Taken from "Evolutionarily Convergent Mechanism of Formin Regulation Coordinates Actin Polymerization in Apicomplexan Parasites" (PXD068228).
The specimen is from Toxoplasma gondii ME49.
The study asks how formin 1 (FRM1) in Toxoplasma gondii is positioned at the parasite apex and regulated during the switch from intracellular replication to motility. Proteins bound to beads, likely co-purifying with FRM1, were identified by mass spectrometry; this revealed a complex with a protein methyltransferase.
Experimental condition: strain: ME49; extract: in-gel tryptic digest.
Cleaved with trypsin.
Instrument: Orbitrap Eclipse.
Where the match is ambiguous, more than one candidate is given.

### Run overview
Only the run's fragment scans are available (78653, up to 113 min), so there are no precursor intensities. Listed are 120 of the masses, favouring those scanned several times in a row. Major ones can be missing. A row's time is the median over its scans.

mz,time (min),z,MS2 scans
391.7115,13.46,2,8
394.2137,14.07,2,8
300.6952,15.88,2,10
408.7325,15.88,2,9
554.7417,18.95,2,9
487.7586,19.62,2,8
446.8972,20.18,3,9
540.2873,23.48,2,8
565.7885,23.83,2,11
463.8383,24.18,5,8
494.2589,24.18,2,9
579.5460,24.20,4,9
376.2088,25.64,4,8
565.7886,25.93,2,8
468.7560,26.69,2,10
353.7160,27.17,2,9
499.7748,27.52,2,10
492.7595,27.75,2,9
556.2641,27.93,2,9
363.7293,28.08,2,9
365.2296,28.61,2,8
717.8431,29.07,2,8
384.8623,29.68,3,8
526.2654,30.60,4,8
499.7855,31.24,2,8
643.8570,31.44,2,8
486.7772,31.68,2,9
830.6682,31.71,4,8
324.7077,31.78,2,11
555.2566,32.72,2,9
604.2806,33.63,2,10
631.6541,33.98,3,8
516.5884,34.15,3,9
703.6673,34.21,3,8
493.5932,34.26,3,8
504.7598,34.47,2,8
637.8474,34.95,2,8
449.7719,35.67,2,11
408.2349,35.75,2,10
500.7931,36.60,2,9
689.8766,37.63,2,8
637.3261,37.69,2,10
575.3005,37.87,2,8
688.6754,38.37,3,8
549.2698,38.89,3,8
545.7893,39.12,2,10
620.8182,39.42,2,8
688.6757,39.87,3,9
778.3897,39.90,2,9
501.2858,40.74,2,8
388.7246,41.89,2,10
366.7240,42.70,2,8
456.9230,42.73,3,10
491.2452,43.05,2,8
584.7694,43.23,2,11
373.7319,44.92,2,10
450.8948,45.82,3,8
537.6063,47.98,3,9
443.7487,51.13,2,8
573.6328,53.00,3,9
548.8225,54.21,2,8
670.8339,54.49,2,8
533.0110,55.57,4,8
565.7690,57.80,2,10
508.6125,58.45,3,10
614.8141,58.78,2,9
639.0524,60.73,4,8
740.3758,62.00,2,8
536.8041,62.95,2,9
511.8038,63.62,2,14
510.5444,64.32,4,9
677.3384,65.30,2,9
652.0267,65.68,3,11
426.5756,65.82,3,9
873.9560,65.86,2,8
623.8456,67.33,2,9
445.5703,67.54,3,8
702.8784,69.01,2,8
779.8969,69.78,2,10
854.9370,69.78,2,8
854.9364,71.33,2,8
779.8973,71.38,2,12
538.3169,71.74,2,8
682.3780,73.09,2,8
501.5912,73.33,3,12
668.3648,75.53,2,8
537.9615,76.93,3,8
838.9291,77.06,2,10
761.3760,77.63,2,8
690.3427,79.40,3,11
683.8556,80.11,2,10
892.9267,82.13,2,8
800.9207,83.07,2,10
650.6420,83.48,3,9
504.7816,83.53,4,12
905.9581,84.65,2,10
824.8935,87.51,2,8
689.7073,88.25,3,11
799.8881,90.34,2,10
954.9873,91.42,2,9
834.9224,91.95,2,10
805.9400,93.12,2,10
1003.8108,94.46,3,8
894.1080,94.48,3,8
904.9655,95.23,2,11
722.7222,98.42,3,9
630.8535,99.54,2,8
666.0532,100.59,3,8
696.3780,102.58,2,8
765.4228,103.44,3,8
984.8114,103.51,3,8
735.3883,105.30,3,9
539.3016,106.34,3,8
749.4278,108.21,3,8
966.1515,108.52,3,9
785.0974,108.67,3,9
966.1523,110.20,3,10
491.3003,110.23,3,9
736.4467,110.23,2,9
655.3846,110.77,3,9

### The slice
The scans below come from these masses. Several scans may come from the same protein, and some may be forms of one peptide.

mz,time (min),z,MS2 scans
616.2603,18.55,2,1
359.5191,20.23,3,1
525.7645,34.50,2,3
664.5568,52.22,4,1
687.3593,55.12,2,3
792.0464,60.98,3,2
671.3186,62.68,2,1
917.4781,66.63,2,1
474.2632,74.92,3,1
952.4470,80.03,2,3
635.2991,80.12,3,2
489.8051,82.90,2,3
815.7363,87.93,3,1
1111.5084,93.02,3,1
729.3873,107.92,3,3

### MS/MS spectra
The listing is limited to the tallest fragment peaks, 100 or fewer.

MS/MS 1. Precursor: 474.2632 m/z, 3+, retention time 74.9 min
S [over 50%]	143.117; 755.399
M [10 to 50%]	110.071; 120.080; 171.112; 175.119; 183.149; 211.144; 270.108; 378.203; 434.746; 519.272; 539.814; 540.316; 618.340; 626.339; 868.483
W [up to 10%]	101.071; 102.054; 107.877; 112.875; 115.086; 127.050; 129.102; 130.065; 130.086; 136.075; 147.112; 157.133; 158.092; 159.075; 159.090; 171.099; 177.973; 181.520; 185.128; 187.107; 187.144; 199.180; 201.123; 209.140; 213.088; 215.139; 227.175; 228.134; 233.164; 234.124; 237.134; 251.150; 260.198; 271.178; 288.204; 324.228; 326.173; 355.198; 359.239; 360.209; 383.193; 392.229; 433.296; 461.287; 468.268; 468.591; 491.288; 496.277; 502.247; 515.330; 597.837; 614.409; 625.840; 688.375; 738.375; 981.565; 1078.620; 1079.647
Ion assignments: y1 +R 175.119; y2 +L 288.204; y3 +A 359.239; y4 +C(+57.02) 519.272; y5 +V 618.340; y6 +H 755.399; y6++ 378.203; y7 +L 868.483; y7++ 434.746; y8 +L 981.565; y8++ 491.288; y9 +P 1078.620; y9++ 539.814; y11++ +GD 625.840; b2 +GL 171.112; b3 +G 228.134; y1-NH3 158.092; y2-NH3 271.178; y4-NH3 502.247; y6-NH3 738.375; a2 143.117; parent-NH3+++ 468.591; int AL-CO 157.133; int PL-CO 183.149; int AL 185.128; int LL-CO 199.180; int HV-CO 209.140; int PL 211.144; int DP 213.088; int LL 227.175; int HV 237.134; int LH 251.150; int GDP 270.108; int PLL 324.228; int DPL 326.173; int LGDP 383.193; int PLLH 461.287; immonium H 110.071; y9++ isotope 540.316; y11++ isotope 626.339
Top candidate: GLGDPLLHVC(+57.02)ALR [almost certain]

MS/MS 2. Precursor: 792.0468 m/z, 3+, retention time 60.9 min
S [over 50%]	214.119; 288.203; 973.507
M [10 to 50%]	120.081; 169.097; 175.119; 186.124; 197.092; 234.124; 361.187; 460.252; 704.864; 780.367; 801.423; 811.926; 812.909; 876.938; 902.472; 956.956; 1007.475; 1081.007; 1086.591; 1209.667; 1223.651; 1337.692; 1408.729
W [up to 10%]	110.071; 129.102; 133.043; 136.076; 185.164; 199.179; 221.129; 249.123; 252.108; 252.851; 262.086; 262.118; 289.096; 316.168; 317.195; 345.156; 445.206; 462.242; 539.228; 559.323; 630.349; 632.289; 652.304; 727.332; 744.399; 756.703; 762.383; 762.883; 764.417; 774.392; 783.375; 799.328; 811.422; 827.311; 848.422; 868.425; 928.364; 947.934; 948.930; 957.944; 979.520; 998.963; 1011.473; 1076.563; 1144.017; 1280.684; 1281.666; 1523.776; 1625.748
Ion assignments: y1 +R 175.119; y2 +I 288.203; y4 +GD 460.252; y5 +V 559.323; y7 +NA 744.399; y8 +G 801.423; y9 +T 902.472; y10 +A 973.507; y11 +I 1086.591; y12 +H 1223.651; y13 +G 1280.684; y14 +G 1337.692; y15 +A 1408.729; y15++ 704.864; y16++ +D 762.383; y17++ +T 812.909; y18++ +A 848.422; y19++ +G 876.938; y20++ +C(+57.02) 956.956; y21++ +T 1007.475; y22++ +F 1081.007; b2 +VN 214.119; b3 +F 361.187; b20++ 957.944; y19-NH3++ 868.425; y21-NH3++ 998.963; b2-NH3 197.092; b4-NH3 445.206; b20-H2O++ 948.930; a2 186.124; int FT-CO 221.129; int NF-CO 234.124; int FT 249.123; int GGH 252.108; int TC(+57.02) 262.086; int NF 262.118; int C(+57.02)GA 289.096; immonium H 110.071; immonium F 120.081; immonium C(cam) 133.043; y16++ isotope 762.883
Top candidate: VNFTC(+57.02)GATDAGGHIATGNAVGDIR [almost certain]

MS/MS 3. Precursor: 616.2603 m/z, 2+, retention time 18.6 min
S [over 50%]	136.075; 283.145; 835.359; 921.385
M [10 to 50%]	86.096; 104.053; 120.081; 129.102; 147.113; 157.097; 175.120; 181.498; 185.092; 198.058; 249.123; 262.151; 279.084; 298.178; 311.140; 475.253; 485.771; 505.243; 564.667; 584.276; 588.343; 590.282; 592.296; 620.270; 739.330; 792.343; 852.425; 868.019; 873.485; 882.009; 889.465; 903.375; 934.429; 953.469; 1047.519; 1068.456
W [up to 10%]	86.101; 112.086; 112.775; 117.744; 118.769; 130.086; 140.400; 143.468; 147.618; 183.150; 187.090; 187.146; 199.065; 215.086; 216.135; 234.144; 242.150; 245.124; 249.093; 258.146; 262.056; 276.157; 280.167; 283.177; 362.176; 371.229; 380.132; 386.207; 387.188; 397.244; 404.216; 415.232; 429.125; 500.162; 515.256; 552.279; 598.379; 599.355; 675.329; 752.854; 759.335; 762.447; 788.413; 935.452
Ion assignments: y1 +K 147.113; y2 +E 276.157; y3 +Q 404.216; y4 +A 475.253; y5 +D 590.282; y7 +SD 792.343; y8 +E 921.385; y9 +F 1068.456; b2 +YF 311.140; y1-H2O 129.102; y1-NH3 130.086; y2-H2O 258.146; y3-H2O 386.207; y3-NH3 387.188; y8-H2O 903.375; a2 283.145; immonium F 120.081; immonium Y 136.075
Top candidate: YFESDDAQEK [almost certain]
Likely interfering peptide: MM(+15.99)TIM(+15.99)SAEASK [z=2] - y2 234.144; b2 279.084; b3 380.132; y6 592.296; y7 739.330; y9 953.469

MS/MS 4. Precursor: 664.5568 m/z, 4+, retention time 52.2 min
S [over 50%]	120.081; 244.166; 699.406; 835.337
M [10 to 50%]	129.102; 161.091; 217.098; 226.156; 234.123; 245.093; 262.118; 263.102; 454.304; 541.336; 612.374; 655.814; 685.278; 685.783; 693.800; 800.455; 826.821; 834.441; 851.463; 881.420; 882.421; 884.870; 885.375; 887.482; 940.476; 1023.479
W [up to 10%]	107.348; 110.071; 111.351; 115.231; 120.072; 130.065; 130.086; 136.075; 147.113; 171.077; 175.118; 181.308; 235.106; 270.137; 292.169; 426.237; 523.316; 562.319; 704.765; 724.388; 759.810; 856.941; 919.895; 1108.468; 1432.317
Ion assignments: y1 +K 147.113; y2 +P 244.166; y4 +PL 454.304; y5 +S 541.336; y6 +A 612.374; y7 +S 699.406; y8 +T 800.455; y9 +S 887.482; b2 +FN 262.118; b11++ 685.278; b14++ +QGD 835.337; b15++ +V 884.870; y1-H2O 129.102; y1-NH3 130.086; y2-H2O 226.156; b2-NH3 245.093; b14-NH3++ 826.821; a2 234.123; int FD-CO 235.106; int FD 263.102; immonium F 120.081; b11++ isotope 685.783; b15++ isotope 885.375
Top candidate: FNFDKEKDDDDQGDVSTSASPLPK [highly likely]

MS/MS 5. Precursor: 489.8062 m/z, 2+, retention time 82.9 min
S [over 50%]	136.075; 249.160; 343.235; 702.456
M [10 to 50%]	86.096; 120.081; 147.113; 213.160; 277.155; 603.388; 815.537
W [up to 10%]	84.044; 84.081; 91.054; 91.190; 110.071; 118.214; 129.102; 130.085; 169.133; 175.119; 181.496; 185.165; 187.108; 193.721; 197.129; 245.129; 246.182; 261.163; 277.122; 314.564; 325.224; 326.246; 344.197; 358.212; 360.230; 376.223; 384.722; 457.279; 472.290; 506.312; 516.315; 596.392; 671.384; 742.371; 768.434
Ion assignments: y1 +K 147.113; y2 +V 246.182; y3 +P 343.235; y5 +LF 603.388; y6 +V 702.456; y7 +L 815.537; b2 +YL 277.155; b3 +V 376.223; y1-H2O 129.102; y1-NH3 130.085; y3-H2O 325.224; y4-H2O 472.290; b3-H2O 358.212; a2 249.160; int PV-CO 169.133; int LV-CO 185.165; int PV 197.129; int LV 213.160; int FP 245.129; int LF 261.163; int LVL 326.246; int FPV 344.197; int VLF 360.230; int VLFP 457.279; immonium K-NH3 84.081; immonium L/I 86.096; immonium F 120.081; immonium Y 136.075
Top candidate: YLVLFPVK [almost certain]

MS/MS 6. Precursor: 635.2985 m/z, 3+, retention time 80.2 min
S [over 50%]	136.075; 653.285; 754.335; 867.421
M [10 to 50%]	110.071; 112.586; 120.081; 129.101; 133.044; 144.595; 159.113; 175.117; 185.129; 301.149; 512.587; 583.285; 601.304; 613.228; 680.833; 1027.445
Ion assignments: y1 +R 175.117; y5 653.285; y6 +T 754.335; y7 +L 867.421; y8 +C(+57.02) 1027.445; b3 +TAQ 301.149; b7 601.304; b7-H2O 583.285; int AL 185.129; immonium F 120.081; immonium C(cam) 133.044; immonium Y 136.075
Top candidate: TAQASAALYC(+57.02)LTGFC(+57.02)NR [highly likely]

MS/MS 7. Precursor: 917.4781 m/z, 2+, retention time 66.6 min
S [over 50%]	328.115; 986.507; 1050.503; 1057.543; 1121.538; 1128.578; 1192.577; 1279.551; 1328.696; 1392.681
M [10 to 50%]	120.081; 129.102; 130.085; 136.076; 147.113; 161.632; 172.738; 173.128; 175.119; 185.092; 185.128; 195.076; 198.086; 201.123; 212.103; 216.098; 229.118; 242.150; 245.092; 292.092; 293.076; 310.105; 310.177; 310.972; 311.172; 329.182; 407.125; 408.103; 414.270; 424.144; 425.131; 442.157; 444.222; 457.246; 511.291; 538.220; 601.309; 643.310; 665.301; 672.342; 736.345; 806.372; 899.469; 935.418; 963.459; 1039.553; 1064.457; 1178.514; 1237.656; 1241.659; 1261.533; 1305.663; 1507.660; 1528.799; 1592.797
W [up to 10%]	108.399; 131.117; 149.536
Ion assignments: y1 +R 175.119; y6 665.301; y7 +A 736.345; y9 +NL 963.459; y10 +S 1050.503; y11 +A 1121.538; y12 +A 1192.577; y13 +L 1305.663; y14 +S 1392.681; y16 +SL 1592.797; b2 +IQ 242.150; b3 +S 329.182; y6-CH4SO 601.309; y7-CH4SO 672.342; y9-CH4SO 899.469; y10-CH4SO 986.507; y11-CH4SO 1057.543; y12-CH4SO 1128.578; y13-CH4SO 1241.659; y14-CH4SO 1328.696; b3-H2O 311.172; b5-H2O 511.291; int GGT-H2O 198.086; int GGT 216.098
Top candidate: IQSLSLAASNLAGGTM(+15.99)QR [almost certain]

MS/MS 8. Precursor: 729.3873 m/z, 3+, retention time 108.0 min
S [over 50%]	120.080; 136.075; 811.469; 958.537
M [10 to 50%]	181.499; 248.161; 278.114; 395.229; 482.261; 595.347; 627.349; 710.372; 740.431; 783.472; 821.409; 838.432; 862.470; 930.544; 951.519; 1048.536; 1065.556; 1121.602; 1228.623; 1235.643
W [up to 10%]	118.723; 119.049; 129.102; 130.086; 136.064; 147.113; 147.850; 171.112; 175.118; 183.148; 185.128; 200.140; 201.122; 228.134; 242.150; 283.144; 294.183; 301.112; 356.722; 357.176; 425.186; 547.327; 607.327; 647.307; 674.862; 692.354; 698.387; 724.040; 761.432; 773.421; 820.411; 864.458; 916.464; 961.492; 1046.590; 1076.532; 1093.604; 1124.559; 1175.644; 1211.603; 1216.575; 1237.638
Ion assignments: y1 +K 147.113; y2 +T 248.161; y3 +F 395.229; y4 +S 482.261; y5 +L 595.347; y6 +D 710.372; y7 +Q 838.432; y8 +L 951.519; y9 +N 1065.556; y10 +Y 1228.623; b5 627.349; b6 +I 740.431; b7 +A 811.469; b8 +F 958.537; b9 +Y 1121.602; b10 +N 1235.643; b11++ +L 674.862; y1-H2O 129.102; y1-NH3 130.086; y7-NH3 821.409; y9-NH3 1048.536; y10-NH3 1211.603; b16-NH3++ 961.492; a7 783.472; a8 930.544; a9 1093.604; int IA 185.128; int NL-CO 200.140; int LS 201.122; int NL 228.134; int LQ 242.150; int YN 278.114; int LQD 357.176; immonium F 120.080; immonium Y 136.075
Top candidate: LRLEDIAFYNLQDLSFTK [almost certain]

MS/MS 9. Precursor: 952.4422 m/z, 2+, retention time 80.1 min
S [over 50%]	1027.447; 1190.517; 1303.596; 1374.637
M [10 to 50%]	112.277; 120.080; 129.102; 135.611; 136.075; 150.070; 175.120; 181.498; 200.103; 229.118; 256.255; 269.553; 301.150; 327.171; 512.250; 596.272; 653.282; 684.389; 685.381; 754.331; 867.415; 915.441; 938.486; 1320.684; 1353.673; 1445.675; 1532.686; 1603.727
Same neutral mass as scan 6, in a different charge state and at about the same time. Recurring here: scan 6's b3, y1, y5, y6, y7 and y8.
Ion assignments: y1 +R 175.120; y4 +FC(+57.02)N 596.272; y5 +G 653.282; y6 +T 754.331; y7 +L 867.415; y8 +C(+57.02) 1027.447; y9 +Y 1190.517; y10 +L 1303.596; y11 +A 1374.637; y12 +A 1445.675; y13 +S 1532.686; y14 +A 1603.727; b3 +TAQ 301.150; b6-H2O 512.250; int AQ 200.103; immonium F 120.080; immonium Y 136.075
Top candidate: TAQASAALYC(+57.02)LTGFC(+57.02)NR [almost certain]

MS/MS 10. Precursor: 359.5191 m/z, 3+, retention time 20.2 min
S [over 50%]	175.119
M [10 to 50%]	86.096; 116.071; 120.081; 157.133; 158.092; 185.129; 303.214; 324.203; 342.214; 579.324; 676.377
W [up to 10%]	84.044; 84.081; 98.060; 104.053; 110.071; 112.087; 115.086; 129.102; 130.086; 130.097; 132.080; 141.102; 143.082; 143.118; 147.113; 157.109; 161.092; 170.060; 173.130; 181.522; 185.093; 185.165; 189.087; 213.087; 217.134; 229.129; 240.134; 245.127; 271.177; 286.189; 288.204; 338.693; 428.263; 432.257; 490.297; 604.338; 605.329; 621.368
Ion assignments: y1 +R 175.119; y2 +K 303.214; y3 +E 432.257; y4 +F 579.324; y5 +P 676.377; y5++ 338.693; b2 +ST 189.087; y1-H2O 157.109; y1-NH3 158.092; y2-NH3 286.189; a2 161.092; int PD-CO 185.093; int PD 213.087; int PF-CO 217.134; int PF 245.127; immonium E-H2O 84.044; immonium K-NH3 84.081; immonium R-NH3 112.087; immonium F 120.081
Top candidate: STPDPFEKR [almost certain]

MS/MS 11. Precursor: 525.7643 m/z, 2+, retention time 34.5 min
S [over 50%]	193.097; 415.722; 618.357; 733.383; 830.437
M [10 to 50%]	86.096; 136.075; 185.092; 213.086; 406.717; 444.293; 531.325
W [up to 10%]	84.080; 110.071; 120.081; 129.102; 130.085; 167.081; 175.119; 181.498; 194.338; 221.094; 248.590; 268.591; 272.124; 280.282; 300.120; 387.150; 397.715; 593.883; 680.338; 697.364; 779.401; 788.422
Ion assignments: y1 +R 175.119; y4 +GVL 444.293; y5 +S 531.325; y6 +S 618.357; y7 +D 733.383; y8 +P 830.437; y8++ 415.722; b2 +GY 221.094; y8-H2O++ 406.717; a2 193.097; int PD-CO 185.092; int PD 213.086; int PDS 300.120; int PDSS 387.150; immonium L/I 86.096; immonium Y 136.075
Top candidate: GYPDSSGVLR [almost certain]

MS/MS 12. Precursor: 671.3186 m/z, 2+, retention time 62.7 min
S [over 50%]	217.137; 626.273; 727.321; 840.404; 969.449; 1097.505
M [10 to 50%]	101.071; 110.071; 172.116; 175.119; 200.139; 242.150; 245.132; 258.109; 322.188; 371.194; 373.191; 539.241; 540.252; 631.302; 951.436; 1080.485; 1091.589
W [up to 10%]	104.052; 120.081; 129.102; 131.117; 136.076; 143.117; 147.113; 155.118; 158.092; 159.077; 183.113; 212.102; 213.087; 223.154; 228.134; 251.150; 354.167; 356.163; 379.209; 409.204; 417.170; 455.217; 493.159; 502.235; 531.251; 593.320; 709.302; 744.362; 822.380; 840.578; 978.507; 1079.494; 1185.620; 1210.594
Ion assignments: y1 +R 175.119; y2 +F 322.188; y3 +G 379.209; y4 +C(+57.02) 539.241; y5 +S 626.273; y6 +T 727.321; y7 +L 840.404; y8 +E 969.449; y9 +Q 1097.505; y10 +L 1210.594; b2 +ML 245.132; b3 +Q 373.191; b4 +E 502.235; y1-NH3 158.092; y8-H2O 951.436; y9-H2O 1079.494; y9-NH3 1080.485; y9-H2O++ 540.252; b3-NH3 356.163; a2 217.137; int LQ 242.150; int QE 258.109; int LQE 371.194; immonium Q 101.071; immonium M 104.052; immonium F 120.081
Top candidate: MLQELTSC(+57.02)GFR [almost certain]

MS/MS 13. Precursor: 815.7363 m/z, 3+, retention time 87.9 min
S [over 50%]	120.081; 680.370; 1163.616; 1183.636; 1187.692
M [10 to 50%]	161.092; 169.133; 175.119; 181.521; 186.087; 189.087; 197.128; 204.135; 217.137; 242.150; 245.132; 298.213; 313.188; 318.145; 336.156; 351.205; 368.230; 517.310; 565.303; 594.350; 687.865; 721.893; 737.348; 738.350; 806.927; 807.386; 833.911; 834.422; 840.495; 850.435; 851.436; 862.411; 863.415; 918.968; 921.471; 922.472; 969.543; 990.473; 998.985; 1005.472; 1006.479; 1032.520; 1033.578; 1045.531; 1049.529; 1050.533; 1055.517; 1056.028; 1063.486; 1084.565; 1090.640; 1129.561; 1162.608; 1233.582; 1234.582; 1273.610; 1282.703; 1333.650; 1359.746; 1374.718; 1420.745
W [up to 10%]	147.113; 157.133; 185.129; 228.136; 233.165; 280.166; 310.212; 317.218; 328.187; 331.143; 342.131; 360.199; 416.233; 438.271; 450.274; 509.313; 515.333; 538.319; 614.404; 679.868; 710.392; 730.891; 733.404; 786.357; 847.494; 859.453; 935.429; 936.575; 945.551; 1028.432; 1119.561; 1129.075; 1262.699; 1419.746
Ion assignments: y1 +R 175.119; y4 +QVL 515.333; y5 +V 614.404; y7 +PE 840.495; y8 +E 969.543; y9 +D 1084.565; y10 +V 1183.636; y11 +V 1282.703; y12 +H 1419.746; y12++ 710.392; y14++ +C(+57.02)S 833.911; y16++ +GL 918.968; y17++ +C(+57.02) 998.985; y18++ +L 1055.517; y19++ +F 1129.075; b2 +TS 189.087; b3 +F 336.156; y17-NH3++ 990.473; b3-H2O 318.145; a2 161.092; int LC(+57.02)G 331.143; int DEP 342.131; immonium F 120.081; y18++ isotope 1056.028; y12 isotope 1420.745
Top candidate: TSFLC(+57.02)GLC(+57.02)SHVVDEPEVQVLR [almost certain]

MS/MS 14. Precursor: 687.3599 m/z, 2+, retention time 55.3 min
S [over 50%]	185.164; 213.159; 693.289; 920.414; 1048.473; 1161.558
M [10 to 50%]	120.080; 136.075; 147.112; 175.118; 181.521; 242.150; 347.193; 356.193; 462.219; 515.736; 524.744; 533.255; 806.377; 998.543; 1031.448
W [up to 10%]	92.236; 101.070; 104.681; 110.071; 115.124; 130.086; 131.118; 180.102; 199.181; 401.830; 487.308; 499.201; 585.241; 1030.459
Ion assignments: y1 +K 147.112; y3 +AE 347.193; y4 +D 462.219; y5 +A 533.255; y6 +C(+57.02) 693.289; y7 +L 806.377; y8 +N 920.414; y9 +Q 1048.473; y9++ 524.744; y10 +I 1161.558; b2 +VL 213.159; y1-NH3 130.086; y9-H2O 1030.459; y9-NH3 1031.448; y9-H2O++ 515.736; a2 185.164; int IQ 242.150; int IQN 356.193; immonium Q 101.070
Top candidate: VLIQNLC(+57.02)ADAEK [almost certain]

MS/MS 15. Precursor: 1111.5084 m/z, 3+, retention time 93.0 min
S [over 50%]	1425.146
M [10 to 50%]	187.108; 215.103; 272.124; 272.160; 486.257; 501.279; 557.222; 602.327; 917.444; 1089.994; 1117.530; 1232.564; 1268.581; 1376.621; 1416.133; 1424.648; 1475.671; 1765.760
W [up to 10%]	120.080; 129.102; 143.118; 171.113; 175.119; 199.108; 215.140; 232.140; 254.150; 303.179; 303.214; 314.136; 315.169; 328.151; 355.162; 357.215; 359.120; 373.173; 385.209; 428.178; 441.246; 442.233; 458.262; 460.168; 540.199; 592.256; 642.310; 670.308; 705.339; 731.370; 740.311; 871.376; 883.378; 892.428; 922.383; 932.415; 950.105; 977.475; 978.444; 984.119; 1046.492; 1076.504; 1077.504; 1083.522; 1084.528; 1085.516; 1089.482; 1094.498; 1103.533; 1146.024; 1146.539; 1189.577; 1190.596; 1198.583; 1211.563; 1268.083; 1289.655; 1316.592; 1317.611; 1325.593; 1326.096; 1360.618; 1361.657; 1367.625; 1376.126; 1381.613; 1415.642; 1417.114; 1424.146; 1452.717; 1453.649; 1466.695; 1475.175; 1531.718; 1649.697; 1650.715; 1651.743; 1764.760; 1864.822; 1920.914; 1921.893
Ion assignments: y1 +R 175.119; y2 +G 232.140; y3 +A 303.179; y5 +PT 501.279; y6 +T 602.327; y7 +E 731.370; y8 +W 917.444; y9 +E 1046.492; y10 +A 1117.530; y11 +D 1232.564; y15 1764.760; y16++ +V 932.415; y19++ +SNL 1089.482; y20++ +I 1146.024; y25++ 1424.146; b2 +DV 215.103; b3 +G 272.124; b4 +L 385.209; b5 +T 486.257; y23-NH3++ 1316.592; y25-NH3++ 1415.642; a2 187.108; a4 357.215; a5 458.262; int GLT-H2O 254.150; int GLT 272.160; int PTD 314.136; int ISN 315.169; int ETP 328.151; int EKD-H2O 355.162; int DNE 359.120; int EKD 373.173; int PTDN 428.178; int NLVD 442.233; int TDNE 460.168; int PTDNE 557.222; int PTDNEI 670.308; y25-NH3++ isotope 1416.133; y15 isotope 1765.760
Top candidate: DVGLTPTDNEISNLVDC(+57.02)EKDAEWETPTAGR [almost certain]

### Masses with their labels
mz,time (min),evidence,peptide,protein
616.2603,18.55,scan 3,YFESDDAQEK,Apical cap protein 1 (A0A125YRN8)
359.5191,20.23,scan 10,STPDPFEKR,Apical cap protein 1 (A0A125YRN8)
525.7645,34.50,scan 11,GYPDSSGVLR,Apical cap protein 1 (A0A125YRN8)
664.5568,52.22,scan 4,FNFDKEKDDDDQGDVSTSASPLPK,Apical cap protein 1 (A0A125YRN8)
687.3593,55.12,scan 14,VLIQNLC(+57.02)ADAEK,Vacuolar import/degradation Vid27 C-terminal domain-containing protein (S8GJ33)
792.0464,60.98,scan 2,VNFTC(+57.02)GATDAGGHIATGNAVGDIR,Vacuolar import/degradation Vid27 C-terminal domain-containing protein (S8GJ33)
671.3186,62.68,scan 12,MLQELTSC(+57.02)GFR,Apical cap protein 1 (A0A125YRN8)
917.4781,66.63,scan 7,IQSLSLAASNLAGGTM(+15.99)QR,Apical cap protein 1 (A0A125YRN8)
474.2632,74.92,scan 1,GLGDPLLHVC(+57.02)ALR,Vacuolar import/degradation Vid27 C-terminal domain-containing protein (S8GJ33)
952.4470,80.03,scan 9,TAQASAALYC(+57.02)LTGFC(+57.02)NR,Apical cap protein 1 (A0A125YRN8)
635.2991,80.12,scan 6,TAQASAALYC(+57.02)LTGFC(+57.02)NR,Apical cap protein 1 (A0A125YRN8)
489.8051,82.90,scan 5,YLVLFPVK,Vacuolar import/degradation Vid27 C-terminal domain-containing protein (S8GJ33)
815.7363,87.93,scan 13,TSFLC(+57.02)GLC(+57.02)SHVVDEPEVQVLR,Apical cap protein 1 (A0A125YRN8)
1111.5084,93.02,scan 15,DVGLTPTDNEISNLVDC(+57.02)EKDAEWETPTAGR,Apical cap protein 1 (A0A125YRN8)
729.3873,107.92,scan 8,LRLEDIAFYNLQDLSFTK,Vacuolar import/degradation Vid27 C-terminal domain-containing protein (S8GJ33)

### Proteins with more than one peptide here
- Scans 1, 2, 5, 8 and 14: 5 peptides of Vacuolar import/degradation Vid27 C-terminal domain-containing protein (TGME49_252510, S8GJ33). These scans cover residues 137-148, 533-556, 577-589, 601-608 and 633-650 of its 726 residues.
- Scans 3, 4, 6, 7, 9, 10, 11, 12, 13 and 15: 9 peptides of Apical cap protein 1 (TGME49_311480, A0A125YRN8). These scans cover residues 38-48, 53-107, 115-144, 191-214, 218-226 and 242-262 of its 386 residues.